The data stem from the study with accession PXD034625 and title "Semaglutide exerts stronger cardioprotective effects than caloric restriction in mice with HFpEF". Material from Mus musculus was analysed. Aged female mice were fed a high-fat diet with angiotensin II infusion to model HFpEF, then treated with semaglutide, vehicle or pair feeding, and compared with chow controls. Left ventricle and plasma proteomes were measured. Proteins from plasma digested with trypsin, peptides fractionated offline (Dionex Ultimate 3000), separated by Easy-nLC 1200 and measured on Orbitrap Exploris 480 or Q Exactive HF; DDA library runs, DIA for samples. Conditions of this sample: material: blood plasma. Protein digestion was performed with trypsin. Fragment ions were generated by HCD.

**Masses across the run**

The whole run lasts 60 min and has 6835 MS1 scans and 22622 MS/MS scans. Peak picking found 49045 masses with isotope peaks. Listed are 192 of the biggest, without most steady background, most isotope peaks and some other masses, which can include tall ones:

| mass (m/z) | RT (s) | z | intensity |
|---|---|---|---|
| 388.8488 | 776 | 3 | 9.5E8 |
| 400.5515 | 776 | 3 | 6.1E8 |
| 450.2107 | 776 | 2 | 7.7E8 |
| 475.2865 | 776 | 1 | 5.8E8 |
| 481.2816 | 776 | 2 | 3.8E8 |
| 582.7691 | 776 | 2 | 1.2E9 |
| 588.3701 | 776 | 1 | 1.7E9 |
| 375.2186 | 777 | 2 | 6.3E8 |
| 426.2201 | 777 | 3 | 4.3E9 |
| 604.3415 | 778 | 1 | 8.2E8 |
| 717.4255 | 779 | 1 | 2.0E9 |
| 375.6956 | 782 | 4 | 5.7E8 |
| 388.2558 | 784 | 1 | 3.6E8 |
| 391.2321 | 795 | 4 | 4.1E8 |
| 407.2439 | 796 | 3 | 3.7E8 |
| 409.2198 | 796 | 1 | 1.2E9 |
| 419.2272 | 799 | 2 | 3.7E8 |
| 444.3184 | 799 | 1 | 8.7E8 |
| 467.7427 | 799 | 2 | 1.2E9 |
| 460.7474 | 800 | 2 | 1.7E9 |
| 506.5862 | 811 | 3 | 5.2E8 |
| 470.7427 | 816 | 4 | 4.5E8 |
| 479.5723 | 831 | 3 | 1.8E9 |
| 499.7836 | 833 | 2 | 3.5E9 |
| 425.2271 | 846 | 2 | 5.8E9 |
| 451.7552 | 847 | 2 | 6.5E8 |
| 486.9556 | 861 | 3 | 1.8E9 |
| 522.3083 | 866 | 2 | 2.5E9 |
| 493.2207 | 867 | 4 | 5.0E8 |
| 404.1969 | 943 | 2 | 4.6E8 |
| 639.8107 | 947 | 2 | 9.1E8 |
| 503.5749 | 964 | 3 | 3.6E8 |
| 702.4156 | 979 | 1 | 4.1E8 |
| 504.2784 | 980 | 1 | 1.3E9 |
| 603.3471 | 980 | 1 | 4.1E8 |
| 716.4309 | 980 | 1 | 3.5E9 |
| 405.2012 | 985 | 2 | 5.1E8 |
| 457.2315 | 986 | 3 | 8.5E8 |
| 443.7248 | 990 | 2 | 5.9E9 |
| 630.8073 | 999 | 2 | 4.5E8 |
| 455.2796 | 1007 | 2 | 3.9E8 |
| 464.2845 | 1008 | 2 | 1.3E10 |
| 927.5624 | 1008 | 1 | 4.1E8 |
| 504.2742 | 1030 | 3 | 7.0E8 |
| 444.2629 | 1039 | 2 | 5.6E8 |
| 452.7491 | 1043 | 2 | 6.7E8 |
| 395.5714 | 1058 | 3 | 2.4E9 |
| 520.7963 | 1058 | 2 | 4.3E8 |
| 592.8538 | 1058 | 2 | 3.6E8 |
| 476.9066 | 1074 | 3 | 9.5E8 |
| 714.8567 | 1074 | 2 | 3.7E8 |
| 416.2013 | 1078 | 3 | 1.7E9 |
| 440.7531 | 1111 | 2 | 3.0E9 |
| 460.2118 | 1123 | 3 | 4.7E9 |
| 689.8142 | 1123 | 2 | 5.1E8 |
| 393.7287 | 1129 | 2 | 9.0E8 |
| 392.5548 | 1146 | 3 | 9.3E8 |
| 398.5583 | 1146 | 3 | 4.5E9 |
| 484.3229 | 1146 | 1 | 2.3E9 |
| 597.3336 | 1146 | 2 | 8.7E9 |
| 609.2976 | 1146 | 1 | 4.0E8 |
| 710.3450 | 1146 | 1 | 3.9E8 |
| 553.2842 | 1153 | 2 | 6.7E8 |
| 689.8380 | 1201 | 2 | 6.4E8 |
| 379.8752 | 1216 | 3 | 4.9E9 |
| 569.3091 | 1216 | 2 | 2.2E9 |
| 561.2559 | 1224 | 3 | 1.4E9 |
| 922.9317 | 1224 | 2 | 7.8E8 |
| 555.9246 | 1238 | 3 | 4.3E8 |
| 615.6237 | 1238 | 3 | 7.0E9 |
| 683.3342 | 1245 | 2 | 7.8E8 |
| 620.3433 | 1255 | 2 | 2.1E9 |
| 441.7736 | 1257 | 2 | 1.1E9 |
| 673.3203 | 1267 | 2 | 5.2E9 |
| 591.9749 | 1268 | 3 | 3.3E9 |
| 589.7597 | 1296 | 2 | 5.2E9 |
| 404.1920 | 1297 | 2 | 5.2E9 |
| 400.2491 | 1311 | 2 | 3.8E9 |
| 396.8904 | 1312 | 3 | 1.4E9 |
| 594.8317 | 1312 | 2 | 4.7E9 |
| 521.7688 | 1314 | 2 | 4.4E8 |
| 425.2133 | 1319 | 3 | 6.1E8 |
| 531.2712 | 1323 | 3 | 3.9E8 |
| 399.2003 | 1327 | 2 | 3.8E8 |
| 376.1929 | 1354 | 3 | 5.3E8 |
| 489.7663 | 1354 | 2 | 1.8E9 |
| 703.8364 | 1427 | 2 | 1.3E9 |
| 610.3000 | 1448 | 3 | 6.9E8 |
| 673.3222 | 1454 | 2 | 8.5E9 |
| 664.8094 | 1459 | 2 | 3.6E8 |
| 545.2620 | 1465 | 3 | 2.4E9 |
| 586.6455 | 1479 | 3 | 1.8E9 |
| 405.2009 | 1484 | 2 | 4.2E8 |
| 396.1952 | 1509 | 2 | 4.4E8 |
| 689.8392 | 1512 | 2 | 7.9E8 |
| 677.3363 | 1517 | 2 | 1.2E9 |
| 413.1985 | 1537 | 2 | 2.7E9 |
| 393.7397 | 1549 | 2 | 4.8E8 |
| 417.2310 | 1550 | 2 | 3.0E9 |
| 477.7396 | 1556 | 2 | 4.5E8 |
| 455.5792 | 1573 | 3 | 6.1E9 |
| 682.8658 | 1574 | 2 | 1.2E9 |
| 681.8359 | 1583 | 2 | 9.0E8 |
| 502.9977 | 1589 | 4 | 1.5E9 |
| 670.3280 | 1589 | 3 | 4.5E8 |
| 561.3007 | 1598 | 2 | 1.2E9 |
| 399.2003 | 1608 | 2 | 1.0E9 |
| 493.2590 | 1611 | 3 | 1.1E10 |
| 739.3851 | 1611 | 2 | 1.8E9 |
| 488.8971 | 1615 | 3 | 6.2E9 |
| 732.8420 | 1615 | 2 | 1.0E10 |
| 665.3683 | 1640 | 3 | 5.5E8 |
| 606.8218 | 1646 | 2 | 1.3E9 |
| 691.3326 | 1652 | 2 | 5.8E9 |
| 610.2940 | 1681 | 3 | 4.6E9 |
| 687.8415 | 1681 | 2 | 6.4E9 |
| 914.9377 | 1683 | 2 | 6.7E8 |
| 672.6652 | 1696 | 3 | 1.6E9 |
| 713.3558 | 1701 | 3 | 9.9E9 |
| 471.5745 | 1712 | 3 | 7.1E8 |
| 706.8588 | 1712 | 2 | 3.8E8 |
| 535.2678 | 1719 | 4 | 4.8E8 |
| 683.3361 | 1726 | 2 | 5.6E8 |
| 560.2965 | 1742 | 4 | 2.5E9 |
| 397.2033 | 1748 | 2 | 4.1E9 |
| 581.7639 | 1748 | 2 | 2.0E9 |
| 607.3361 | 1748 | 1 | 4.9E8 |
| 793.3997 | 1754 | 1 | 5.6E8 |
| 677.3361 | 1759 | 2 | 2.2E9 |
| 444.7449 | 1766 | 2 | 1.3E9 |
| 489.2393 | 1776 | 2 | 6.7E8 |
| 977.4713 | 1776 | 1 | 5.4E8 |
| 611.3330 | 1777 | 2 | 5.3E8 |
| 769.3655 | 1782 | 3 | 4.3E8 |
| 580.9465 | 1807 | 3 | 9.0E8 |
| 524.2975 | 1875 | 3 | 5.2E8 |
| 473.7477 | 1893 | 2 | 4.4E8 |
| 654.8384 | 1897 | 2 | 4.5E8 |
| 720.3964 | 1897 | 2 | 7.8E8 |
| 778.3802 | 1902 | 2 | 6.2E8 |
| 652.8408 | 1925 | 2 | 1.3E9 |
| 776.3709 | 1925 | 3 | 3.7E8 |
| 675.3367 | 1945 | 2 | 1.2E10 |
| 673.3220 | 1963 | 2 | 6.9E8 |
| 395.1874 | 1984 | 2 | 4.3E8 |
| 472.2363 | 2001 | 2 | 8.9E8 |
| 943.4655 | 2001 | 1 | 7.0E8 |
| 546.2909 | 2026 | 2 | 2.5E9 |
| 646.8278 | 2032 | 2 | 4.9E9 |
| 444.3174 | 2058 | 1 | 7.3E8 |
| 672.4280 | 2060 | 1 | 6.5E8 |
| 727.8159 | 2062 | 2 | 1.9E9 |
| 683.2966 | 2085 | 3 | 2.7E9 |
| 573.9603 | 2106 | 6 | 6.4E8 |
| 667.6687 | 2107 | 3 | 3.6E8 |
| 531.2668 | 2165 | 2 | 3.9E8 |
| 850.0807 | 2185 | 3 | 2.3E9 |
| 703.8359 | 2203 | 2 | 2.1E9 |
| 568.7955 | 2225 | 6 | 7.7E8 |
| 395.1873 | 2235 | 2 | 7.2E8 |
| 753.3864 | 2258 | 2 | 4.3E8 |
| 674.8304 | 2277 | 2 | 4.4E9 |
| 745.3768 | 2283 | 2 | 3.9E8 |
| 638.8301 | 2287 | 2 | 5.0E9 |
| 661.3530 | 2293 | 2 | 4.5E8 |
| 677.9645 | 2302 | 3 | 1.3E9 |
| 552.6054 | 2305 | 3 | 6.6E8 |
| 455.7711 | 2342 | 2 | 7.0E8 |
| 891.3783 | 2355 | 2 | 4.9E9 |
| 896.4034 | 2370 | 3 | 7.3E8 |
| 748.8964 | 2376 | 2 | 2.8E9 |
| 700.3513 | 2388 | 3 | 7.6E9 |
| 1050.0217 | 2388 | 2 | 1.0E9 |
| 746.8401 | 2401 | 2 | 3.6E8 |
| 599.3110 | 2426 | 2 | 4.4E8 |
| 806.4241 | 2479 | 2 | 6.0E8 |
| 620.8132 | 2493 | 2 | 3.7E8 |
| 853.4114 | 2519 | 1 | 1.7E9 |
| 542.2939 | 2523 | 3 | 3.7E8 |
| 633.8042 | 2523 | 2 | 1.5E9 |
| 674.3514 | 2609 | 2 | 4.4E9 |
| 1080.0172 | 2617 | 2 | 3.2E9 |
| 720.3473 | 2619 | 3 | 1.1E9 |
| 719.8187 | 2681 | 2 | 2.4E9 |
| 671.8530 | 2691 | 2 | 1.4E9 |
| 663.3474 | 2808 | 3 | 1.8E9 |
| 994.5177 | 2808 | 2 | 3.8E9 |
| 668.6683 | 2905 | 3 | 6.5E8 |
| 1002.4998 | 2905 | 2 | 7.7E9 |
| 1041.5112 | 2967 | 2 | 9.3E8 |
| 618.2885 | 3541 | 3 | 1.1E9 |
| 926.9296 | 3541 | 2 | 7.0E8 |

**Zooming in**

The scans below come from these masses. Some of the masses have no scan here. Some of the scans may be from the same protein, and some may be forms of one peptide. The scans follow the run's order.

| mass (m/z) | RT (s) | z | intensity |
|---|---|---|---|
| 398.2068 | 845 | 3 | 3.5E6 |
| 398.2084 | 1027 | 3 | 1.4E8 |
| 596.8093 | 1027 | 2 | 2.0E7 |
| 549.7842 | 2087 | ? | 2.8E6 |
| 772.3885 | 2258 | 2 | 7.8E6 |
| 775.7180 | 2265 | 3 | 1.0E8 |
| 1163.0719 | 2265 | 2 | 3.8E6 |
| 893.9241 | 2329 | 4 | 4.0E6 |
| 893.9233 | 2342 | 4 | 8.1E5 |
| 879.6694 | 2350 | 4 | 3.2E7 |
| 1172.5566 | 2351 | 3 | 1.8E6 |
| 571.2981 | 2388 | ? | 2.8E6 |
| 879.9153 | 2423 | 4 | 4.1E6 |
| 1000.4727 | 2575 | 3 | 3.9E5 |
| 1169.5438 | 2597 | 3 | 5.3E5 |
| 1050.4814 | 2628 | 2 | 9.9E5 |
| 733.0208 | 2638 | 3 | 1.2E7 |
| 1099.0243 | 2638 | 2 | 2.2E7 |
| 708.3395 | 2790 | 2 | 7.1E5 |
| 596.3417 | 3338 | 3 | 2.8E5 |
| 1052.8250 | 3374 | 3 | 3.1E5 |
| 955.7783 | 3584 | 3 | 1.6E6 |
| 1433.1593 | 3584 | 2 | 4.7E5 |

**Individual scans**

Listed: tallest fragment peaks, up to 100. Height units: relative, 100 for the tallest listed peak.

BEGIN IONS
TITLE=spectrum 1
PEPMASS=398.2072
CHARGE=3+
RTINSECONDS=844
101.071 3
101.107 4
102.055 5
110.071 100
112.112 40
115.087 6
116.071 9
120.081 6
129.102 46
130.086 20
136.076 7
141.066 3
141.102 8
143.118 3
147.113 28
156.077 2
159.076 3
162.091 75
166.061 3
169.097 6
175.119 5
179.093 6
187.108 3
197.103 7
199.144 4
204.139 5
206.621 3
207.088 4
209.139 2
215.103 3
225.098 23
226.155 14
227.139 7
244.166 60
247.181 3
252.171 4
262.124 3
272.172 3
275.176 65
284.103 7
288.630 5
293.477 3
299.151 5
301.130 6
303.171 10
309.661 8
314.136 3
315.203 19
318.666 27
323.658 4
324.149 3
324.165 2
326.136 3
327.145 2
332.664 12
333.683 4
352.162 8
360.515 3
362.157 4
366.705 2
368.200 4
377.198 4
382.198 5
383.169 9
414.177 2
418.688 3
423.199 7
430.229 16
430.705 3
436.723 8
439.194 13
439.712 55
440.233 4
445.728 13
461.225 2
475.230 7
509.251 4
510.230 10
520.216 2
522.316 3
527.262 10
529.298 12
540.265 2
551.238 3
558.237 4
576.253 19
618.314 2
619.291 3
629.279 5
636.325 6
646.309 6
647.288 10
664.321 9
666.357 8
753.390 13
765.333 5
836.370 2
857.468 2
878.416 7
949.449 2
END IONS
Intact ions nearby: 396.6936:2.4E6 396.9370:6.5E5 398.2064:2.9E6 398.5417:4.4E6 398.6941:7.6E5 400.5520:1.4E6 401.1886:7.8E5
Leading candidate: (+26)-IYHSHVDAPK
Probability: 80%
Lower-ranked matches: nothing close
From: Ceruloplasmin (Cp, Q61147), if the peptide is right
Annotation:
147.113	y1
244.166	y2
315.203	y3
430.229	y4
529.298	y5
666.357	y6
333.683	y6^2
753.390	y7
377.198	y7^2
445.728	y8^2
303.171	b2
440.233	b3
527.262	b4
664.321	b5
332.664	b5^2
382.198	b6^2
878.416	b7
439.712	b7^2
949.449	b8
475.230	b8^2
129.102	y1-H2O
130.086	y1-NH3
226.155	y2-H2O
227.139	y2-NH3
436.723	y8-H2O^2
509.251	b4-H2O
646.309	b5-H2O
323.658	b5-H2O^2
430.705	b7-H2O^2
112.112	a1
275.176	a2
636.325	a5
141.102	int(AP-CO)
169.097	int(AP)
187.108	int(VD-CO)
197.103	int(HS-CO)
207.088	int(HS-H2O)
215.103	int(VD)
225.098	int(HS)
301.130	int(YH)
324.165	int(SHV)
352.162	int(HVD)
362.157	int(HSH)
423.199	int(HVDA)
439.194	int(SHVD)
461.225	int(HSHV)
101.107	immonium K
110.071	immonium H
136.076	immonium Y

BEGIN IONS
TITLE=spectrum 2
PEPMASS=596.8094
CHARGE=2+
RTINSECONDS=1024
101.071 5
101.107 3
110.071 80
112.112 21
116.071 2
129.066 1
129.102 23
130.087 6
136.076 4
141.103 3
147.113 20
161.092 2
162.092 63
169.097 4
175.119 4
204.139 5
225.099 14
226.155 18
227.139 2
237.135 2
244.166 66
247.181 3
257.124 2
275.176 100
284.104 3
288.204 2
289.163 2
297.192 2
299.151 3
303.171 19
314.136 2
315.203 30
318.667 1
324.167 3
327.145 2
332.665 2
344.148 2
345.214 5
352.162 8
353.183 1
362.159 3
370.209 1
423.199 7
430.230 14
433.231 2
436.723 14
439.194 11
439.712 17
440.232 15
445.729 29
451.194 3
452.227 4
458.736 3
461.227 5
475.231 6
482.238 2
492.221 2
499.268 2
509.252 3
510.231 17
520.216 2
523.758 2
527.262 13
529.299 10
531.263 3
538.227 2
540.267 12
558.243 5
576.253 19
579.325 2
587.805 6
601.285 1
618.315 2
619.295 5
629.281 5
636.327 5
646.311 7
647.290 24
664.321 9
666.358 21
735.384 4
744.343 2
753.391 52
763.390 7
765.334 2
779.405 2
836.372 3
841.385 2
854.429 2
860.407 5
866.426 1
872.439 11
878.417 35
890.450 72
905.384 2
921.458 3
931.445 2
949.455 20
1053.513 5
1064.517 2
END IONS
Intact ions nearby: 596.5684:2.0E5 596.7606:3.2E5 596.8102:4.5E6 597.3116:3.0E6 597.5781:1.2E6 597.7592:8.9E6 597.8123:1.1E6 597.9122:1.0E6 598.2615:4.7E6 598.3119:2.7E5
Leading candidate: (+26)-IYHSHVDAPK
Probability: 85%
Lower-ranked matches: nothing close
From: Ceruloplasmin (Cp, Q61147)
Annotation:
147.113	y1
244.166	y2
315.203	y3
430.230	y4
529.299	y5
666.358	y6
753.391	y7
890.450	y8
445.729	y8^2
1053.513	y9
303.171	b2
440.232	b3
527.262	b4
664.321	b5
332.665	b5^2
763.390	b6
878.417	b7
439.712	b7^2
949.455	b8
475.231	b8^2
523.758	b9^2
129.102	y1-H2O
130.087	y1-NH3
226.155	y2-H2O
227.139	y2-NH3
297.192	y3-H2O
735.384	y7-H2O
872.439	y8-H2O
436.723	y8-H2O^2
509.252	b4-H2O
646.311	b5-H2O
860.407	b7-H2O
931.445	b8-H2O
112.112	a1
275.176	a2
499.268	a4
636.327	a5
921.458	a8
587.805	prec-H2O^2
141.103	int(AP-CO)
169.097	int(AP)
225.099	int(HS)
237.135	int(HV)
324.167	int(SHV)
344.148	int(HSH-H2O)
352.162	int(HVD)
362.159	int(HSH)
423.199	int(HVDA)
439.194	int(SHVD)
461.227	int(HSHV)
101.107	immonium K
110.071	immonium H
136.076	immonium Y

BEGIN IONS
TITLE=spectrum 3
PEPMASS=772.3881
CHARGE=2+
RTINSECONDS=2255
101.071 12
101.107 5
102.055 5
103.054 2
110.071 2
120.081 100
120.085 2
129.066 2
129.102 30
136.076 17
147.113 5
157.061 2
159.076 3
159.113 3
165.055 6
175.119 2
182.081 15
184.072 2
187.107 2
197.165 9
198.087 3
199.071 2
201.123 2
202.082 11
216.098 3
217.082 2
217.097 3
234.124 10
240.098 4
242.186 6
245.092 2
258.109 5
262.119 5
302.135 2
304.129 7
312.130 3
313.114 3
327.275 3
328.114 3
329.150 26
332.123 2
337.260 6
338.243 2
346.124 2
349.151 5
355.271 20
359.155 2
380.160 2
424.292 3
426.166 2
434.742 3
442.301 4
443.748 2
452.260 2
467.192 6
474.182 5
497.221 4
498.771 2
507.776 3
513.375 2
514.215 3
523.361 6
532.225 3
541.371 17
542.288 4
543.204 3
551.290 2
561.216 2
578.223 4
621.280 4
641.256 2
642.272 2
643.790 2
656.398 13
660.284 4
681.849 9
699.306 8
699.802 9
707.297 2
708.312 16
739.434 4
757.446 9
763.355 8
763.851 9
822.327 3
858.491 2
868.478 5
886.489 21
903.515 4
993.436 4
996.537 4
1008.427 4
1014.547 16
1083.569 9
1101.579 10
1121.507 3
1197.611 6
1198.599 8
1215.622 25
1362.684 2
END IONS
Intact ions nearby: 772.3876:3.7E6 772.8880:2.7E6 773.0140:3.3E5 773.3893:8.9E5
Leading candidate: KLISVDTEQSNFY
Probability: 99%
Lower-ranked matches: nothing close
From: Ceruloplasmin (Cp, Q61147)
Annotation:
182.081	y1
329.150	y2
242.186	b2
355.271	b3
442.301	b4
541.371	b5
656.398	b6
757.446	b7
886.489	b8
443.748	b8^2
1014.547	b9
507.776	b9^2
1101.579	b10
551.290	b10^2
1215.622	b11
1362.684	b12
681.849	b12^2
426.166	y3-NH3
641.256	y5-NH3
337.260	b3-H2O
338.243	b3-NH3
424.292	b4-H2O
523.361	b5-H2O
739.434	b7-H2O
868.478	b8-H2O
434.742	b8-H2O^2
996.537	b9-H2O
498.771	b9-H2O^2
1083.569	b10-H2O
542.288	b10-H2O^2
1197.611	b11-H2O
1198.599	b11-NH3
101.107	a1
327.275	a3
513.375	a5
858.491	a8
159.113	int(SV-CO)
184.072	int(SN-H2O)
187.107	int(SV)
198.087	int(QS-H2O)
199.071	int(DT-H2O)
201.123	int(IS)
202.082	int(SN)
216.098	int(QS)
217.082	int(DT)
234.124	int(NF-CO)
240.098	int(EQ-H2O)
258.109	int(EQ)
262.119	int(NF)
302.135	int(SVD)
328.114	int(DTE-H2O)
346.124	int(DTE)
349.151	int(SNF)
359.155	int(TEQ)
474.182	int(DTEQ)
101.071	immonium Q
102.055	immonium E
120.081	immonium F
136.076	immonium Y

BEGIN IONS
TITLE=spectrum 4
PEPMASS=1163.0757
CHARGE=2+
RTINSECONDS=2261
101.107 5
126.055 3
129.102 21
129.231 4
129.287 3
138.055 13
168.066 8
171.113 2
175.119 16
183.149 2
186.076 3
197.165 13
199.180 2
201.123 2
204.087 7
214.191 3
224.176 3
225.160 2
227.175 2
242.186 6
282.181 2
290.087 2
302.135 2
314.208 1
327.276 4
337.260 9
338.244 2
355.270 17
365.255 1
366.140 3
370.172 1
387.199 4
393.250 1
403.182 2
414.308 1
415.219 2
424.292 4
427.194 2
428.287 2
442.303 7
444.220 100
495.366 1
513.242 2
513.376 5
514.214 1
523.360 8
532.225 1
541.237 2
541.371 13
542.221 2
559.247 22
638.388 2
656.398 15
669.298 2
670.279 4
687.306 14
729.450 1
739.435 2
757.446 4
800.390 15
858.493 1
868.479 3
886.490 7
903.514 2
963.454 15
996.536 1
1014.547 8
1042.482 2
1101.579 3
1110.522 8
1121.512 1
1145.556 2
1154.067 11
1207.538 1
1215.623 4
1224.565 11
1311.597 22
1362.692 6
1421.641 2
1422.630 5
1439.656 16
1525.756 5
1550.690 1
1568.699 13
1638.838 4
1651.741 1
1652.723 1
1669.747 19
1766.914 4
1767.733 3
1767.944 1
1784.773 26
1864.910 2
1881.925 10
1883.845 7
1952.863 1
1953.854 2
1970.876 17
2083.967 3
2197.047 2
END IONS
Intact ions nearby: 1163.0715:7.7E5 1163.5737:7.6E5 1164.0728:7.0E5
Relative to scan 3, this peptide measures about 781.38 Da heavier. The peaks in common include scan 3's b5, b6, b7, b8, b9, b10, b11 and b12. Shifted by that mass: scan 3's y1 to 963.454 (y8 here), y2 to 1110.522 (y9 here).
Leading candidate: KLISVDTEQSNFYLQN(deam)GPDR
Probability: 99%
Lower-ranked matches: nothing close
From: Ceruloplasmin (Cp, Q61147)
Annotation:
175.119	y1
387.199	y3
444.220	y4
559.247	y5
687.306	y6
800.390	y7
963.454	y8
1110.522	y9
1224.565	y10
1311.597	y11
1439.656	y12
1568.699	y13
1669.747	y14
1784.773	y15
1883.845	y16
1970.876	y17
2083.967	y18
1042.482	y18^2
2197.047	y19
242.186	b2
355.270	b3
442.303	b4
541.371	b5
656.398	b6
757.446	b7
886.490	b8
1014.547	b9
1101.579	b10
1215.623	b11
1362.692	b12
1525.756	b13
1638.838	b14
1881.925	b16
370.172	y3-NH3
427.194	y4-NH3
541.237	y5-H2O
542.221	y5-NH3
669.298	y6-H2O
670.279	y6-NH3
1207.538	y10-NH3
1421.641	y12-H2O
1422.630	y12-NH3
1550.690	y13-H2O
1651.741	y14-H2O
1652.723	y14-NH3
1767.733	y15-NH3
1952.863	y17-H2O
1953.854	y17-NH3
224.176	b2-H2O
225.160	b2-NH3
337.260	b3-H2O
338.244	b3-NH3
424.292	b4-H2O
523.360	b5-H2O
638.388	b6-H2O
739.435	b7-H2O
868.479	b8-H2O
996.536	b9-H2O
1864.910	b16-NH3
101.107	a1
214.191	a2
327.276	a3
414.308	a4
513.376	a5
729.450	a7
858.493	a8
1154.067	prec-H2O^2
199.180	int(LI-CO)
201.123	int(IS)
227.175	int(LI)
302.135	int(SVD)
314.208	int(LIS)
403.182	int(SVDT)
415.219	int(ISVD)

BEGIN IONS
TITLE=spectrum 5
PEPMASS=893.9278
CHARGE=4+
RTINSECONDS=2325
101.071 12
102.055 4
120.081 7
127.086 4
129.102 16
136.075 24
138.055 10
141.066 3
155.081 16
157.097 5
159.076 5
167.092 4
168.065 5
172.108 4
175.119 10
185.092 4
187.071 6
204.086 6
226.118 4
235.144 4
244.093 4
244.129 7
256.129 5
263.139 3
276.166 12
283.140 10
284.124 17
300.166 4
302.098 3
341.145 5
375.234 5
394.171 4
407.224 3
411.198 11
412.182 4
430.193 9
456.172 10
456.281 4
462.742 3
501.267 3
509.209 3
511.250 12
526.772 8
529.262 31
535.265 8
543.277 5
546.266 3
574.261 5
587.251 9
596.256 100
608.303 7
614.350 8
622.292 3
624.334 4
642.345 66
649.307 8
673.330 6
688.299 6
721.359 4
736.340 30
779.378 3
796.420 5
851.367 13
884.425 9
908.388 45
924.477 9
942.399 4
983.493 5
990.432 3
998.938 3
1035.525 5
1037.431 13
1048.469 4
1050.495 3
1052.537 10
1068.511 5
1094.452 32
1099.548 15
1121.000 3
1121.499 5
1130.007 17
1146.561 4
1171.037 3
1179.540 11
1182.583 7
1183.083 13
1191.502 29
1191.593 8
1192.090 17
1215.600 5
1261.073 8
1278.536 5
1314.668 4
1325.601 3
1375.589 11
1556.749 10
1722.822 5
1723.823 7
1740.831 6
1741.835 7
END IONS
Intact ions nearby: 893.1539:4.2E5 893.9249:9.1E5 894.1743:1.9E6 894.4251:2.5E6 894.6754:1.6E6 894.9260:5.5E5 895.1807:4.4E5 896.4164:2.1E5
Leading candidate: ADDKVLPGQQYVYVLH(cam)ANEPSPGEGDSNC(cam)VTR
Probability: 55%
Lower-ranked matches: ADDKVLPGQQYVYVLHANE(cam)PSPGEGDSNC(cam)VTR (15%)
Too few site-determining ions to place the modification firmly.
From: Ceruloplasmin (Cp, Q61147), if the peptide is right
Annotation (first sequence):
175.119	y1
276.166	y2
375.234	y3
535.265	y4
649.307	y5
736.340	y6
851.367	y7
908.388	y8
1037.431	y9
1094.452	y10
1191.502	y11
596.256	y11^2
1278.536	y12
1375.589	y13
688.299	y13^2
942.399	y17^2
998.938	y18^2
1048.469	y19^2
1130.007	y20^2
1179.540	y21^2
1261.073	y22^2
187.071	b2
302.098	b3
430.193	b4
529.262	b5
642.345	b6
796.420	b8
924.477	b9
462.742	b9^2
1052.537	b10
526.772	b10^2
1215.600	b11
608.303	b11^2
1314.668	b12
1099.548	b19^2
1191.593	b21^2
587.251	y11-H2O^2
990.432	y18-NH3^2
1121.000	y20-H2O^2
1121.499	y20-NH3^2
1171.037	y21-NH3^2
412.182	b4-H2O
511.250	b5-H2O
256.129	b5-H2O^2
624.334	b6-H2O
1182.583	b21-H2O^2
1183.083	b21-NH3^2
159.076	a2
501.267	a5
614.350	a6
127.086	int(PG-CO)
155.081	int(PG)
157.097	int(PS-CO)
185.092	int(PS)
235.144	int(YV-CO)
244.093	int(NE)
244.129	int(DK)
263.139	int(YV)
283.140	int(PGQ)
284.124	int(PGE)
341.145	int(NEP)
411.198	int(PGQQ)
456.172	int(PGEGD)
456.281	int(DKVL)
509.209	int(H(cam)ANE)
574.261	int(PGQQY)
673.330	int(PGQQYV)
101.071	immonium Q
102.055	immonium E
136.075	immonium Y
1192.090	b21^2 M+1

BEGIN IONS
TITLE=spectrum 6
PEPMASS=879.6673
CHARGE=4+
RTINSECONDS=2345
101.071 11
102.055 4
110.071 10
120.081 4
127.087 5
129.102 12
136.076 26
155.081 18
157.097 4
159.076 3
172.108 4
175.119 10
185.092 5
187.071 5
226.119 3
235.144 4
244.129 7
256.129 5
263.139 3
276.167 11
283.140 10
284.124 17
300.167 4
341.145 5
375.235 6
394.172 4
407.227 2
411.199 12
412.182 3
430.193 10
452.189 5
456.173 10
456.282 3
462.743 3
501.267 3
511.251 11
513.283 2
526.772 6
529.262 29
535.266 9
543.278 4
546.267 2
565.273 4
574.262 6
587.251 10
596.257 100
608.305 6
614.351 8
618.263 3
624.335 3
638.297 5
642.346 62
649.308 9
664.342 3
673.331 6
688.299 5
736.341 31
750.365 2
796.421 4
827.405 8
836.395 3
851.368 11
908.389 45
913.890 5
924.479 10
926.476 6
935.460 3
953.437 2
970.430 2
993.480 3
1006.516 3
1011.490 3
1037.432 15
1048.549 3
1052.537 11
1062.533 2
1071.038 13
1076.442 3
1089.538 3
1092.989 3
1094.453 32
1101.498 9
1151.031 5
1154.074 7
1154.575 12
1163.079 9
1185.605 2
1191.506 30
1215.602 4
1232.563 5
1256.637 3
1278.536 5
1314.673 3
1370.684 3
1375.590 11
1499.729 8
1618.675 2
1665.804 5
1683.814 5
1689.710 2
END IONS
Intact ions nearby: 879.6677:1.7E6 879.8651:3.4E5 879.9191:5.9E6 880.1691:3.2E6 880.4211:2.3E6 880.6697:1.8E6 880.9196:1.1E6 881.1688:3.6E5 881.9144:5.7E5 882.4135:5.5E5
Leading candidate: ADDKVLPGQQYVYVLHANEPSPGEGDSNC(cam)VTR
Probability: 99%
Lower-ranked matches: nothing close
From: Ceruloplasmin (Cp, Q61147)
Annotation:
175.119	y1
276.167	y2
375.235	y3
535.266	y4
649.308	y5
736.341	y6
851.368	y7
908.389	y8
1037.432	y9
1094.453	y10
1191.506	y11
596.257	y11^2
1278.536	y12
1375.590	y13
688.299	y13^2
1618.675	y15
1689.710	y16
913.890	y17^2
970.430	y18^2
1101.498	y20^2
1151.031	y21^2
1232.563	y22^2
187.071	b2
430.193	b4
529.262	b5
642.346	b6
796.421	b8
924.479	b9
462.743	b9^2
1052.537	b10
526.772	b10^2
1215.602	b11
608.305	b11^2
1314.673	b12
1006.516	b18^2
1071.038	b19^2
1163.079	b21^2
1076.442	y10-H2O
587.251	y11-H2O^2
1092.989	y20-NH3^2
412.182	b4-H2O
511.251	b5-H2O
256.129	b5-H2O^2
624.335	b6-H2O
1062.533	b19-NH3^2
1154.074	b21-H2O^2
1154.575	b21-NH3^2
159.076	a2
501.267	a5
614.351	a6
127.087	int(PG-CO)
155.081	int(PG)
157.097	int(PS-CO)
185.092	int(PS)
235.144	int(YV-CO)
244.129	int(DK)
263.139	int(YV)
283.140	int(PGQ)
284.124	int(PGE)
341.145	int(NEP)
411.199	int(PGQQ)
452.189	int(HANE)
456.173	int(PGEGD)
456.282	int(DKVL)
513.283	int(YVLH)
574.262	int(PGQQY)
673.331	int(PGQQYV)
101.071	immonium Q
102.055	immonium E
110.071	immonium H
136.076	immonium Y

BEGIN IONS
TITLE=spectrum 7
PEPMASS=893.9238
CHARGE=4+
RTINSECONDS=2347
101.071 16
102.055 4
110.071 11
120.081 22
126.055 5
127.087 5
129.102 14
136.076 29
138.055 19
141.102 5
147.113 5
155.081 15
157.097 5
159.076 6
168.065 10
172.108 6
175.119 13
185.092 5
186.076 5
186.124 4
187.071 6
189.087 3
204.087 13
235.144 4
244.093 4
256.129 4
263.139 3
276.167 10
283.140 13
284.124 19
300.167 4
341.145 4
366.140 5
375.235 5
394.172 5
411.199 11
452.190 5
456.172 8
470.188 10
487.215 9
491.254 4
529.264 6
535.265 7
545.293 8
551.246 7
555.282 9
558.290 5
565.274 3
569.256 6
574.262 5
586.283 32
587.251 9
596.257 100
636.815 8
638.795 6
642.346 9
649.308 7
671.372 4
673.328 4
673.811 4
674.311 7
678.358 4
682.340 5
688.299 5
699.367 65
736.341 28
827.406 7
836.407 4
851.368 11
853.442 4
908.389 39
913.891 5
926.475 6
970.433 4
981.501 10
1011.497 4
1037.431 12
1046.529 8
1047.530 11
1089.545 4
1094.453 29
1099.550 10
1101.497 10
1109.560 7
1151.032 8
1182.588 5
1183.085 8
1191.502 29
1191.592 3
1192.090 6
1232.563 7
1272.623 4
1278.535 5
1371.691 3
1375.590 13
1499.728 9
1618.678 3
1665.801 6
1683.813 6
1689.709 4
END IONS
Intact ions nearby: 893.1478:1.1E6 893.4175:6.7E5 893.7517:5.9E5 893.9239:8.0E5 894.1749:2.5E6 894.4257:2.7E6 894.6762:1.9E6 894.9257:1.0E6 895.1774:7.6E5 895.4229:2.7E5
Compared with scan 6, the neutral mass is about 57.03 Da heavier. Shared peaks include that scan's y13^2, y15, y16, y17^2, y18^2, y20^2, y21^2 and y22^2. Moved by the same mass: scan 6's b2 to 244.093, b4 to 487.215, b5 to 586.283, b6 to 699.367, b8 to 853.442.
Leading candidate: (cam)-ADDKVLPGQQYVYVLHANEPSPGEGDSNC(cam)VTR
Probability: 55%
Lower-ranked matches: ADDK(cam)VLPGQQYVYVLHANEPSPGEGDSNC(cam)VTR (15%)
Too few site-determining ions to place the modification firmly.
From: Ceruloplasmin (Cp, Q61147), if the peptide is right
Annotation (first sequence):
175.119	y1
276.167	y2
375.235	y3
535.265	y4
649.308	y5
736.341	y6
851.368	y7
908.389	y8
1037.431	y9
1094.453	y10
1191.502	y11
596.257	y11^2
1278.535	y12
1375.590	y13
688.299	y13^2
1618.678	y15
1689.709	y16
913.891	y17^2
970.433	y18^2
1101.497	y20^2
1151.032	y21^2
1232.563	y22^2
244.093	b2
487.215	b4
586.283	b5
699.367	b6
853.442	b8
981.501	b9
491.254	b9^2
1109.560	b10
555.282	b10^2
1272.623	b11
636.815	b11^2
1371.691	b12
1099.550	b19^2
1191.592	b21^2
587.251	y11-H2O^2
470.188	b4-NH3
569.256	b5-NH3
682.340	b6-NH3
836.407	b8-NH3
1182.588	b21-H2O^2
1183.085	b21-NH3^2
101.071	a1
558.290	a5
671.372	a6
127.087	int(PG-CO)
155.081	int(PG)
157.097	int(PS-CO)
159.076	int(GE-CO)
185.092	int(PS)
187.071	int(GE)
235.144	int(YV-CO)
263.139	int(YV)
283.140	int(PGQ)
284.124	int(PGE)
341.145	int(NEP)
411.199	int(PGQQ)
452.190	int(HANE)
456.172	int(PGEGD)
574.262	int(PGQQY)
673.328	int(PGQQYV)
102.055	immonium E
110.071	immonium H
136.076	immonium Y
1192.090	b21^2 M+1

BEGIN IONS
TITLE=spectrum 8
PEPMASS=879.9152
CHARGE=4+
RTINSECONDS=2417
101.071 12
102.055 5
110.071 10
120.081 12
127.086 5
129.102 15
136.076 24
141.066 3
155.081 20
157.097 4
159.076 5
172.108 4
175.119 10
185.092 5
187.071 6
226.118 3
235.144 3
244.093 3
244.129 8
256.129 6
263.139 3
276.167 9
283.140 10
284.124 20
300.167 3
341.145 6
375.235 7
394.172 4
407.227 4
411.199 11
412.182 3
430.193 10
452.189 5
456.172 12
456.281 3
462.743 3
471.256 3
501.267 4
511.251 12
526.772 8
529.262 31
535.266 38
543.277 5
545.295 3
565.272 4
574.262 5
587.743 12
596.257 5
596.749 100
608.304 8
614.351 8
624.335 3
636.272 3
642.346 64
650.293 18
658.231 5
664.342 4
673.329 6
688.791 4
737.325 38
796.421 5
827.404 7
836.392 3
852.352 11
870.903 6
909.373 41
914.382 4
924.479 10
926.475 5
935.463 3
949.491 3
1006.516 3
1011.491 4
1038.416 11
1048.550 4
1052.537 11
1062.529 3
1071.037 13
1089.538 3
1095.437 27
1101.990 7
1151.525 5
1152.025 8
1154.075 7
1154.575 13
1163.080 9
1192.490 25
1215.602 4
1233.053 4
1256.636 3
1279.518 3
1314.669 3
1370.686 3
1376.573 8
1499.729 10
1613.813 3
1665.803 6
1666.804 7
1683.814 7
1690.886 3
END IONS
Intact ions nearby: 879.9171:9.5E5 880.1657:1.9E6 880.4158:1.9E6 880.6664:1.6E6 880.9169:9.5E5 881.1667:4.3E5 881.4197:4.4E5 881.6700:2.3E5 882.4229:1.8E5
Against scan 6, this peptide measures about 0.99 Da heavier. The peaks in common include that scan's b12, b18^2, b19^2, b21^2, y1, y2, y3 and y4. Shifted by that mass: that scan's y5 to 650.293, y6 to 737.325, y7 to 852.352, y8 to 909.373, y9 to 1038.416.
Leading candidate: ADDKVLPGQQYVYVLHANEPSPGEGDSN(deam)C(cam)VTR
Probability: 99%
Lower-ranked matches: nothing close
From: Ceruloplasmin (Cp, Q61147)
Annotation:
175.119	y1
276.167	y2
375.235	y3
535.266	y4
650.293	y5
737.325	y6
852.352	y7
909.373	y8
1038.416	y9
1095.437	y10
1192.490	y11
596.749	y11^2
1279.518	y12
1376.573	y13
688.791	y13^2
914.382	y17^2
1101.990	y20^2
1151.525	y21^2
1233.053	y22^2
1665.803	y30^2
187.071	b2
430.193	b4
529.262	b5
642.346	b6
796.421	b8
924.479	b9
462.743	b9^2
1052.537	b10
526.772	b10^2
1215.602	b11
608.304	b11^2
1314.669	b12
949.491	b17^2
1006.516	b18^2
1071.037	b19^2
1163.080	b21^2
587.743	y11-H2O^2
412.182	b4-H2O
511.251	b5-H2O
256.129	b5-H2O^2
624.335	b6-H2O
1062.529	b19-NH3^2
1154.075	b21-H2O^2
1154.575	b21-NH3^2
159.076	a2
501.267	a5
614.351	a6
127.086	int(PG-CO)
155.081	int(PG)
157.097	int(PS-CO)
185.092	int(PS)
235.144	int(YV-CO)
244.093	int(NE)
244.129	int(DK)
263.139	int(YV)
283.140	int(PGQ)
284.124	int(PGE)
341.145	int(NEP)
411.199	int(PGQQ)
452.189	int(HANE)
456.172	int(PGEGD)
456.281	int(DKVL)
574.262	int(PGQQY)
673.329	int(PGQQYV)
101.071	immonium Q
102.055	immonium E
110.071	immonium H
136.076	immonium Y
1152.025	y21^2 M+1

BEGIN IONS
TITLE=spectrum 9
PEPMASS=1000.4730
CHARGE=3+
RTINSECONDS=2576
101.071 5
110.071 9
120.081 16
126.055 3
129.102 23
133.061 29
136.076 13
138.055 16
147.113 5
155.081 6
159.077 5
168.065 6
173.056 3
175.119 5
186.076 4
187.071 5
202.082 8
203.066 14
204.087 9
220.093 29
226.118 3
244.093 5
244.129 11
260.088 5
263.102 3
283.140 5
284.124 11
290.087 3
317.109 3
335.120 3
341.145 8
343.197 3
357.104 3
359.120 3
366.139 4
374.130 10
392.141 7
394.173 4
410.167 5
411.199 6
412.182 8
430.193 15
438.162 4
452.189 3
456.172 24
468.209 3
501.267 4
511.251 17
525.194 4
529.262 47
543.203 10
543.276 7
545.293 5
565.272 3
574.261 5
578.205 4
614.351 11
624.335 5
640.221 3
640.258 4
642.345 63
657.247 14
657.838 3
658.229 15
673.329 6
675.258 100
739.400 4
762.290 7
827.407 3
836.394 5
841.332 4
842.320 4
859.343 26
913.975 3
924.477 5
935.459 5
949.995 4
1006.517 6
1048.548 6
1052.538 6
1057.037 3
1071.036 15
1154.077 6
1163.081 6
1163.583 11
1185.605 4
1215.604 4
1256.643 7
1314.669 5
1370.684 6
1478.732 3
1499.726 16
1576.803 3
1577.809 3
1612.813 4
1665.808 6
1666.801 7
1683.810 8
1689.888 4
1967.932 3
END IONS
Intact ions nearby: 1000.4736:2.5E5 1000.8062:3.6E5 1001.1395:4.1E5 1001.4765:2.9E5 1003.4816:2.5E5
Compared with scan 6, the neutral mass is about 516.24 Da lighter. The peaks in common include scan 6's b6, b9, b10, b11, b12, b18^2, b19^2 and b21^2. Moved by the same mass: that scan's y5 to 133.061 (y1 here), y6 to 220.093 (y2 here), y7 to 335.120 (y3 here), y8 to 392.141 (y4 here), y10 to 578.205 (y6 here).
Leading candidate: ADDKVLPGQQYVYVLHANEPSPGEGDSN
Probability: 99%
Lower-ranked matches: nothing close
From: Ceruloplasmin (Cp, Q61147)
Annotation:
133.061	y1
220.093	y2
335.120	y3
392.141	y4
578.205	y6
675.258	y7
762.290	y8
859.343	y9
187.071	b2
430.193	b4
529.262	b5
642.345	b6
739.400	b7
924.477	b9
1052.538	b10
1215.604	b11
1314.669	b12
657.838	b12^2
1576.803	b14
1689.888	b15
913.975	b16^2
1006.517	b18^2
1071.036	b19^2
1163.081	b21^2
202.082	y2-H2O
203.066	y2-NH3
317.109	y3-H2O
374.130	y4-H2O
657.247	y7-H2O
658.229	y7-NH3
841.332	y9-H2O
842.320	y9-NH3
412.182	b4-H2O
511.251	b5-H2O
624.335	b6-H2O
1154.077	b21-H2O^2
159.077	a2
501.267	a5
614.351	a6
155.081	int(PG)
173.056	int(GD)
244.093	int(NE)
244.129	int(DK)
260.088	int(GDS)
283.140	int(PGQ)
284.124	int(PGE)
341.145	int(NEP)
343.197	int(DKV)
359.120	int(GEGD)
411.199	int(PGQQ)
452.189	int(HANE)
456.172	int(PGEGD)
468.209	int(PSPGE)
543.203	int(PGEGDS)
574.261	int(PGQQY)
673.329	int(PGQQYV)
101.071	immonium Q
110.071	immonium H
136.076	immonium Y
1163.583	b21^2 M+1
1577.809	b14 M+1

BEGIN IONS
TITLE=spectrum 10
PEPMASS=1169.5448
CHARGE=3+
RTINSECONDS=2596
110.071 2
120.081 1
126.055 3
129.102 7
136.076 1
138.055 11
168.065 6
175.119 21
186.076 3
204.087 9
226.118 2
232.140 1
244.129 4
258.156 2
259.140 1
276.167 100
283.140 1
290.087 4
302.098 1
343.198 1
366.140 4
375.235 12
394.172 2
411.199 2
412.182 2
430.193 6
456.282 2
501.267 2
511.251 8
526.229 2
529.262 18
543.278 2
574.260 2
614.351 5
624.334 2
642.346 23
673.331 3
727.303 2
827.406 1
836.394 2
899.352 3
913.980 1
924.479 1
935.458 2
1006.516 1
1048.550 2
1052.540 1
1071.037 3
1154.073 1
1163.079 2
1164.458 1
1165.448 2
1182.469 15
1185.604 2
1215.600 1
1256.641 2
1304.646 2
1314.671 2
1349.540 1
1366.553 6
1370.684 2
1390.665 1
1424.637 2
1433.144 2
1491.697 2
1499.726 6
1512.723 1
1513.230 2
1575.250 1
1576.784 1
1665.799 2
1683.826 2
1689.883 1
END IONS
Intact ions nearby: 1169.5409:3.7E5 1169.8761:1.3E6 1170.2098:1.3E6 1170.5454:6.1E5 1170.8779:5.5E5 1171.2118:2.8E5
Compared with scan 6, the neutral mass is about 9.03 Da lighter. The peaks in common include that scan's b11, b12, b18^2, b19^2, b21^2, y1, y2 and y3. Shifted by that mass: scan 6's y4 to 526.229, y6 to 727.303, y8 to 899.352, y11 to 1182.469, y13 to 1366.553.
Leading candidate: ADDKVLPGQQYVYVLHANEPSPGEGDSNC(triox)VTR
Probability: 90%
Lower-ranked matches: nothing close
From: Ceruloplasmin (Cp, Q61147)
Annotation:
175.119	y1
276.167	y2
375.235	y3
526.229	y4
727.303	y6
899.352	y8
1182.469	y11
1366.553	y13
1433.144	y26^2
302.098	b3
430.193	b4
529.262	b5
642.346	b6
924.479	b9
1052.540	b10
1215.600	b11
1314.671	b12
1689.883	b15
913.980	b16^2
1006.516	b18^2
1071.037	b19^2
1163.079	b21^2
1304.646	b24^2
1390.665	b26^2
258.156	y2-H2O
259.140	y2-NH3
1164.458	y11-H2O
1165.448	y11-NH3
1349.540	y13-NH3
1424.637	y26-NH3^2
412.182	b4-H2O
511.251	b5-H2O
624.334	b6-H2O
1154.073	b21-H2O^2
501.267	a5
614.351	a6
244.129	int(DK)
283.140	int(PGQ)
343.198	int(DKV)
411.199	int(PGQQ)
456.282	int(DKVL)
574.260	int(PGQQY)
673.331	int(PGQQYV)
110.071	immonium H
136.076	immonium Y

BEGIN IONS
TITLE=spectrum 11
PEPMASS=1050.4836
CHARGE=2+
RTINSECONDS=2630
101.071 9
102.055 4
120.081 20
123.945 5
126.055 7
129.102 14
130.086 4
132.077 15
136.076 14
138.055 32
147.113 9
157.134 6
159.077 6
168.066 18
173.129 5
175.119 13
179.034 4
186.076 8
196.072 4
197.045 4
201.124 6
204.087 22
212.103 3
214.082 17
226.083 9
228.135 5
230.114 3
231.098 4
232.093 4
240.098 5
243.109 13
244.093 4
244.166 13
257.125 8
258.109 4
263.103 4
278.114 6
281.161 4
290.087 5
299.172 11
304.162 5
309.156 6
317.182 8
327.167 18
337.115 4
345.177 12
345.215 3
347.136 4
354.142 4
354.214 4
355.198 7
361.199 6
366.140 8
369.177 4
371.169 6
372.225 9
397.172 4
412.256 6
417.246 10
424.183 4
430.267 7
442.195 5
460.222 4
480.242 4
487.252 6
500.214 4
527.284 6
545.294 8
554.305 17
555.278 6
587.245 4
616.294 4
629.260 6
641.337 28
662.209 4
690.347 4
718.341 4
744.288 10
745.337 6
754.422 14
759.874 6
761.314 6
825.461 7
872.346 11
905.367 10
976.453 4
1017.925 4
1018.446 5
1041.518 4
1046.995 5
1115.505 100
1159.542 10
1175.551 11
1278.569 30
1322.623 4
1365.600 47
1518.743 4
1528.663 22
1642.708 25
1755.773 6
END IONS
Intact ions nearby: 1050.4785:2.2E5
Leading candidate: GSSILNYSYPLC(cam)EEDQPK
Probability: 99%
Lower-ranked matches: nothing close
From: Lymphocyte antigen 86 (Ly86, O88188)
Annotation:
147.113	y1
244.166	y2
372.225	y3
487.252	y4
616.294	y5
745.337	y6
905.367	y7
1018.446	y8
1115.505	y9
1278.569	y10
1365.600	y11
1528.663	y12
1642.708	y13
232.093	b3
345.177	b4
129.102	y1-H2O
130.086	y1-NH3
354.214	y3-H2O
355.198	y3-NH3
214.082	b3-H2O
327.167	b4-H2O
555.278	b6-NH3
718.341	b7-NH3
317.182	a4
629.260	int(PLC(cam)EE)
744.288	int(PLC(cam)EED)
101.071	immonium Q
102.055	immonium E
136.076	immonium Y

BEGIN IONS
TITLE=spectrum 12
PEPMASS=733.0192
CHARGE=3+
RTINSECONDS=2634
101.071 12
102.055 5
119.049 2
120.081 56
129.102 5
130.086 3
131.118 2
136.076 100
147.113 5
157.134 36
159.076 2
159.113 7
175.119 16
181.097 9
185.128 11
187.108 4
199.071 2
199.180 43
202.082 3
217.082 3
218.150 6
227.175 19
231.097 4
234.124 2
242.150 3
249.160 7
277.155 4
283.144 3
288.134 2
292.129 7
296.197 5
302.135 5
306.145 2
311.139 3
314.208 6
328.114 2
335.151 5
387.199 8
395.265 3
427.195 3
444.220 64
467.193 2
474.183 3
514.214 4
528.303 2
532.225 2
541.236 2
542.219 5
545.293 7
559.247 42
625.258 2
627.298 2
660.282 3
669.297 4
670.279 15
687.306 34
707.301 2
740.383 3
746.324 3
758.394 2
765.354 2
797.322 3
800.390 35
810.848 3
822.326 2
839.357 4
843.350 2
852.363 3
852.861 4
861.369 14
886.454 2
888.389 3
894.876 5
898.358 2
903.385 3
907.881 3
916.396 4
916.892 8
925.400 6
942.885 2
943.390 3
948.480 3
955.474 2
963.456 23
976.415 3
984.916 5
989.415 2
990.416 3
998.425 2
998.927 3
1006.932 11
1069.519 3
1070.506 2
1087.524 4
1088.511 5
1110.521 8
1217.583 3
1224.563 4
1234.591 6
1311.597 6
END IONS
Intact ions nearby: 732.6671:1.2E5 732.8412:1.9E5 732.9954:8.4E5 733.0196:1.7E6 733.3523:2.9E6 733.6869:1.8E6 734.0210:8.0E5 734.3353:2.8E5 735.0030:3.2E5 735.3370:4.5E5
Against scan 4, this peptide measures about 128.10 Da lighter. The peaks in common include scan 4's y4, y5, y6, y7, y8, y9, y10 and y11. Moved by the same mass: that scan's b3 to 227.175 (b2 here), b4 to 314.208 (b3 here), b6 to 528.303 (b5 here), b8 to 758.394 (b7 here), b9 to 886.454 (b8 here).
Leading candidate: LISVDTEQSNFYLQN(deam)GPDR
Probability: 99%
Lower-ranked matches: nothing close
From: Ceruloplasmin (Cp, Q61147)
Annotation:
175.119	y1
387.199	y3
444.220	y4
559.247	y5
687.306	y6
800.390	y7
963.456	y8
1110.521	y9
1224.563	y10
1311.597	y11
227.175	b2
314.208	b3
528.303	b5
758.394	b7
886.454	b8
1087.524	b10
1234.591	b11
427.195	y4-NH3
541.236	y5-H2O
542.219	y5-NH3
669.297	y6-H2O
670.279	y6-NH3
335.151	y6-H2O^2
296.197	b3-H2O
395.265	b4-H2O
740.383	b7-H2O
955.474	b9-H2O
1069.519	b10-H2O
1070.506	b10-NH3
199.180	a2
159.113	int(SV-CO)
187.108	int(SV)
199.071	int(DT-H2O)
202.082	int(SN)
217.082	int(DT)
231.097	int(TE)
242.150	int(LQ)
249.160	int(YL-CO)
277.155	int(YL)
283.144	int(FY-CO)
302.135	int(SVD)
311.139	int(FY)
474.183	int(DTEQ)
101.071	immonium Q
102.055	immonium E
120.081	immonium F
136.076	immonium Y

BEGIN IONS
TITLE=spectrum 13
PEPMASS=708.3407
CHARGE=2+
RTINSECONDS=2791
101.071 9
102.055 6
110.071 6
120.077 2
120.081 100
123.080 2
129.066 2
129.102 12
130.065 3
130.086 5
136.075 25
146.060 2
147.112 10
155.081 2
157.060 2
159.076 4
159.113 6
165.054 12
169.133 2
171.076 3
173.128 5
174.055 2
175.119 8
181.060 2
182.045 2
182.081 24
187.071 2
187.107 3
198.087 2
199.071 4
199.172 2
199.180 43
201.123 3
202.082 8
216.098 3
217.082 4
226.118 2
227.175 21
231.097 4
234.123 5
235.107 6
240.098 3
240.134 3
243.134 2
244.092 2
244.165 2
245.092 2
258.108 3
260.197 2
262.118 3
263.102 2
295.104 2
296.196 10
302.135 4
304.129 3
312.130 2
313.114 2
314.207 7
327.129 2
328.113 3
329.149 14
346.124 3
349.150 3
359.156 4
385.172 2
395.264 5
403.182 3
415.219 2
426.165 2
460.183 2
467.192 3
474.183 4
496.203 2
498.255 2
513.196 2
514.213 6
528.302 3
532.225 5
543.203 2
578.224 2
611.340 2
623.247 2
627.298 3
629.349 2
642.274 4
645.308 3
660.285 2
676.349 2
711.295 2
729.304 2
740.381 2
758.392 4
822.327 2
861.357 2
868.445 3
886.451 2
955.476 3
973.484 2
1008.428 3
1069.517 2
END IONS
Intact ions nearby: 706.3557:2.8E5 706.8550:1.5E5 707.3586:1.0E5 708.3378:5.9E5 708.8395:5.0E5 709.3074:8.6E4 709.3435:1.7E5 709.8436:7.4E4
Relative to scan 3, the neutral mass is about 128.09 Da lighter. Recurring here: scan 3's y1 and y2. Moved by the same mass: that scan's b3 to 227.175 (b2 here), b4 to 314.207 (b3 here), b6 to 528.302 (b5 here), b7 to 629.349 (b6 here), b8 to 758.392 (b7 here).
Leading candidate: LISVDTEQSNFY
Probability: 99%
Lower-ranked matches: nothing close
From: Ceruloplasmin (Cp, Q61147)
Annotation:
182.081	y1
329.149	y2
227.175	b2
314.207	b3
528.302	b5
629.349	b6
758.392	b7
886.451	b8
973.484	b9
426.165	y3-NH3
513.196	y4-NH3
296.196	b3-H2O
395.264	b4-H2O
611.340	b6-H2O
740.381	b7-H2O
868.445	b8-H2O
955.476	b9-H2O
1069.517	b10-H2O
199.180	a2
159.113	int(SV-CO)
173.128	int(IS-CO)
187.107	int(SV)
198.087	int(QS-H2O)
199.071	int(DT-H2O)
201.123	int(IS)
202.082	int(SN)
216.098	int(QS)
217.082	int(DT)
231.097	int(TE)
234.123	int(NF-CO)
240.098	int(EQ-H2O)
258.108	int(EQ)
262.118	int(NF)
302.135	int(SVD)
328.113	int(DTE-H2O)
346.124	int(DTE)
349.150	int(SNF)
359.156	int(TEQ)
403.182	int(SVDT)
415.219	int(ISVD)
474.183	int(DTEQ)
101.071	immonium Q
102.055	immonium E
120.081	immonium F
136.075	immonium Y

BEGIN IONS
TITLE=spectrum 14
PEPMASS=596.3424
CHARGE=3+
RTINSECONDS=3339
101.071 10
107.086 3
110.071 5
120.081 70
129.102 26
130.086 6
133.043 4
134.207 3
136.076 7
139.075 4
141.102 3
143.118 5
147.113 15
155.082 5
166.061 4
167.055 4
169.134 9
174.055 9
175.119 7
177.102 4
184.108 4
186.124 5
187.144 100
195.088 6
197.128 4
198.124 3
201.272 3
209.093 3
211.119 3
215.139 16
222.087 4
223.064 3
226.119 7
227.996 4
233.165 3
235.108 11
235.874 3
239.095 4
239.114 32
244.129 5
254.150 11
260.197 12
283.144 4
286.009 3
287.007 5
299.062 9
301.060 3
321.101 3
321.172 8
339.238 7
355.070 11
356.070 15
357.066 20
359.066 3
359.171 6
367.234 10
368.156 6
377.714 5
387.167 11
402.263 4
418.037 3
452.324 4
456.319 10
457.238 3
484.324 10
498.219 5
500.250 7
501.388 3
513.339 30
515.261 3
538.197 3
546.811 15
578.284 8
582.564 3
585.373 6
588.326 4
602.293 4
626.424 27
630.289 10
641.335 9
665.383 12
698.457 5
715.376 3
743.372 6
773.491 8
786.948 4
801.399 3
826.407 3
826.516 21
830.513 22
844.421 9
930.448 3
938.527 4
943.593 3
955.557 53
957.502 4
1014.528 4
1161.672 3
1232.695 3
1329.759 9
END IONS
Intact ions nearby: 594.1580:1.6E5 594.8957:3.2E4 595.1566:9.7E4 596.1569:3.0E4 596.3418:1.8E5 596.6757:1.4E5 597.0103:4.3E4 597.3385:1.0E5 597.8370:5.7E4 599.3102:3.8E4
Leading candidate: TIDKPAW(diox)LGFLGPVIK
Probability: 90%
Lower-ranked matches: nothing close
From: Ceruloplasmin (Cp, Q61147)
Annotation:
147.113	y1
260.197	y2
456.319	y4
513.339	y5
626.424	y6
773.491	y7
830.513	y8
943.593	y9
1161.672	y10
1232.695	y11
1329.759	y12
665.383	y12^2
786.948	y14^2
215.139	b2
844.421	b7
957.502	b8
1014.528	b9
129.102	y1-H2O
130.086	y1-NH3
197.128	b2-H2O
826.407	b7-H2O
187.144	a2
155.082	int(GP)
244.129	int(DK)
254.150	int(GPV)
367.234	int(LGPV)
387.167	int(PAW(diox))
500.250	int(PAW(diox)L)
515.261	int(KPAW(diox))
120.081	immonium F

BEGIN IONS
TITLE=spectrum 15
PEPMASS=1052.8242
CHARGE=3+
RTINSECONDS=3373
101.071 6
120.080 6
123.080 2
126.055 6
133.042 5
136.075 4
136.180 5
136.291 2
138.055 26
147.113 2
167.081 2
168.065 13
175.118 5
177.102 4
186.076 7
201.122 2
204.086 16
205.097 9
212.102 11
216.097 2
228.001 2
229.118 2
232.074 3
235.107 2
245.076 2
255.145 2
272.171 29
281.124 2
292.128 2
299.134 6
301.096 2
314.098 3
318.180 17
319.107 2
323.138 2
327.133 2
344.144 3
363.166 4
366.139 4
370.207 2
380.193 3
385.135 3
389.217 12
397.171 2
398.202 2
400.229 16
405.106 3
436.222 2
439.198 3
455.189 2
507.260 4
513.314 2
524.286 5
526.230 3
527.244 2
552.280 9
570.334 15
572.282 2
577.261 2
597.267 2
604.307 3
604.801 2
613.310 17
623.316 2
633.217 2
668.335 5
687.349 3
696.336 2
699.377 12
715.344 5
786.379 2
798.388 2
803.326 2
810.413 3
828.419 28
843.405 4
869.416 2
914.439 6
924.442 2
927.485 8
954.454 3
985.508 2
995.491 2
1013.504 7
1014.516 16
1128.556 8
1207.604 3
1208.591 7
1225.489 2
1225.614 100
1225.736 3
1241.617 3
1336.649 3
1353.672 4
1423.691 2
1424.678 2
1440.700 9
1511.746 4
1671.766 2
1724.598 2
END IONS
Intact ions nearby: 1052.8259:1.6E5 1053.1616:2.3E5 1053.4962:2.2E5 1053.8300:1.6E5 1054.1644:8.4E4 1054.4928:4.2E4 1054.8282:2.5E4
Leading candidate: GFLAYYQAVDLDEC(cam)ASQPNSVEEGLQPR
Probability: 99%
Lower-ranked matches: nothing close
From: Complement C1r-A subcomponent (C1ra, Q8CG16) (or a close relative)
Annotation:
175.118	y1
272.171	y2
400.229	y3
513.314	y4
570.334	y5
699.377	y6
828.419	y7
927.485	y8
1014.516	y9
1225.614	y11
613.310	y11^2
1353.672	y12
1440.700	y13
1511.746	y14
1671.766	y15
205.097	b2
318.180	b3
389.217	b4
552.280	b5
715.344	b6
843.405	b7
914.439	b8
1013.504	b9
1241.617	b11
255.145	y2-NH3
810.413	y7-H2O
1207.604	y11-H2O
1208.591	y11-NH3
604.307	y11-H2O^2
604.801	y11-NH3^2
1336.649	y12-NH3
668.335	y12-H2O^2
995.491	b9-H2O
177.102	a2
524.286	a5
687.349	a6
985.508	a9
201.122	int(DL-CO)
212.102	int(PN)
216.097	int(SQ)
229.118	int(DL)
232.074	int(C(cam)A)
235.107	int(AY)
245.076	int(DE)
281.124	int(PNS-H2O)
292.128	int(YQ)
299.134	int(PNS)
301.096	int(C(cam)AS-H2O)
319.107	int(C(cam)AS)
327.133	int(YY)
344.144	int(DLD)
363.166	int(YQA)
398.202	int(PNSV)
405.106	int(DEC(cam))
455.189	int(YYQ)
526.230	int(AYYQ)
527.244	int(PNSVE)
101.071	immonium Q
120.080	immonium F
133.042	immonium C(cam)
136.075	immonium Y

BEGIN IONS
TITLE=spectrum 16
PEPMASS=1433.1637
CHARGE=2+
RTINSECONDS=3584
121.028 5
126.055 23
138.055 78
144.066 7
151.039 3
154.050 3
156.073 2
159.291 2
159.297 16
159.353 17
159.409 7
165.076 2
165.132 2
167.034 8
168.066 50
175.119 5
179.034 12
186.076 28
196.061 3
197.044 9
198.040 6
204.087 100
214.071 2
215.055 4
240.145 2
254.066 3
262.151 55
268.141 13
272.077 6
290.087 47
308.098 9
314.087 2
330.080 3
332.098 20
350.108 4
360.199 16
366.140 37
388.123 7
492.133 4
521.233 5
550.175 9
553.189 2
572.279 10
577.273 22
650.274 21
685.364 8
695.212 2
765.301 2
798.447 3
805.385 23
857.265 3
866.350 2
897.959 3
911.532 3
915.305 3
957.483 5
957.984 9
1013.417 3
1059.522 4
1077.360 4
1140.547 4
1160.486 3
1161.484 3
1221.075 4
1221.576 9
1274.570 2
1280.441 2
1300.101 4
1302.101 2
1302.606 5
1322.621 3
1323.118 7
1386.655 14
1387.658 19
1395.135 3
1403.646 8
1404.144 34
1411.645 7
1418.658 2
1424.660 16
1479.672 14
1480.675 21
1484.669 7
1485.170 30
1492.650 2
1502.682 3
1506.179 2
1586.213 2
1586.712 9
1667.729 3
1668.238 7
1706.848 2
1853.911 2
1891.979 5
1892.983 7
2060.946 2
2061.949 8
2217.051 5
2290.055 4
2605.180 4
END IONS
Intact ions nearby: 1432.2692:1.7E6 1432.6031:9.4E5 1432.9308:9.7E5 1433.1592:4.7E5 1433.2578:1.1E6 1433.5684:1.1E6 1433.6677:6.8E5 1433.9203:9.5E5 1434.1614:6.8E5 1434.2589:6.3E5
Leading candidate: (pyro)-QRPPDLDTSSNAVDLLFFTDESGDSR
Probability: 90%
Lower-ranked matches: nothing close
From: Complement C1r-A subcomponent (C1ra, Q8CG16) (or a close relative)
Annotation:
175.119	y1
262.151	y2
521.233	y5
650.274	y6
765.301	y7
866.350	y8
1013.417	y9
1160.486	y10
1386.655	y12
2060.946	y19
268.141	b2
577.273	b5
805.385	b7
1479.672	b14
240.145	a2
1424.660	prec-NH3^2
1161.484	y10 M+1
1387.658	y12 M+1
1480.675	b14 M+1

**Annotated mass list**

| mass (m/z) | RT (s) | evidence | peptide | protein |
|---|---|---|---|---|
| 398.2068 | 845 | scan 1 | (+26)-IYHSHVDAPK (uncertain) | Cp, if the peptide is right |
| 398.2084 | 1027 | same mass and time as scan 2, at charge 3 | (+26)-IYHSHVDAPK | Cp |
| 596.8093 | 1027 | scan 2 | (+26)-IYHSHVDAPK | Cp |
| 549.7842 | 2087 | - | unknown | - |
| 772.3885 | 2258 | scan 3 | KLISVDTEQSNFY | Cp |
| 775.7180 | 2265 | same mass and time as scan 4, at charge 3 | KLISVDTEQSNFYLQN(deam)GPDR | Cp |
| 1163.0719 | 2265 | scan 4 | KLISVDTEQSNFYLQN(deam)GPDR | Cp |
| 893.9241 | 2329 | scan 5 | ADDKVLPGQQYVYVLH(cam)ANEPSPGEGDSNC(cam)VTR (uncertain) | Cp, if the peptide is right |
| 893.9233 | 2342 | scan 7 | (cam)-ADDKVLPGQQYVYVLHANEPSPGEGDSNC(cam)VTR (uncertain) | Cp, if the peptide is right |
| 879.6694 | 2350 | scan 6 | ADDKVLPGQQYVYVLHANEPSPGEGDSNC(cam)VTR | Cp |
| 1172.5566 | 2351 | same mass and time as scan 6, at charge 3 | ADDKVLPGQQYVYVLHANEPSPGEGDSNC(cam)VTR | Cp |
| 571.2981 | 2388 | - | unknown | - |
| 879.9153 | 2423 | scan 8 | ADDKVLPGQQYVYVLHANEPSPGEGDSN(deam)C(cam)VTR | Cp |
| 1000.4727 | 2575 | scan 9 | ADDKVLPGQQYVYVLHANEPSPGEGDSN | Cp |
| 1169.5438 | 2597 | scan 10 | ADDKVLPGQQYVYVLHANEPSPGEGDSNC(triox)VTR | Cp |
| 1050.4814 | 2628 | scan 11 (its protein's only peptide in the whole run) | GSSILNYSYPLC(cam)EEDQPK | Ly86 (rests on one peptide) |
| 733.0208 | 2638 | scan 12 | LISVDTEQSNFYLQN(deam)GPDR | Cp |
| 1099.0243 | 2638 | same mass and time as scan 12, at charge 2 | LISVDTEQSNFYLQN(deam)GPDR | Cp |
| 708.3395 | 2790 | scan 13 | LISVDTEQSNFY | Cp |
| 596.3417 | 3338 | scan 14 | TIDKPAW(diox)LGFLGPVIK | Cp |
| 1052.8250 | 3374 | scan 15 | GFLAYYQAVDLDEC(cam)ASQPNSVEEGLQPR | C1ra (or a close relative) |
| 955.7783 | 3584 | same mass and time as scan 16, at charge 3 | (pyro)-QRPPDLDTSSNAVDLLFFTDESGDSR | C1ra (or a close relative) |
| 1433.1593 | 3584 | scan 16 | (pyro)-QRPPDLDTSSNAVDLLFFTDESGDSR | C1ra (or a close relative) |

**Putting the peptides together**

- Scans 2, 3, 4, 6, 8, 9, 10, 12, 13 and 14: 8 peptides of Ceruloplasmin (Cp, Q61147). These scans cover residues 43-62, 83-98 and 145-186 of its 1061 residues. Scans 1, 5 and 7 may belong here too.
- Scans 15 and 16: 2 peptides of Complement C1r-A subcomponent (C1ra, Q8CG16). These scans cover residues 132-159 and 270-295 of its 707 residues. Each could also come from a close relative.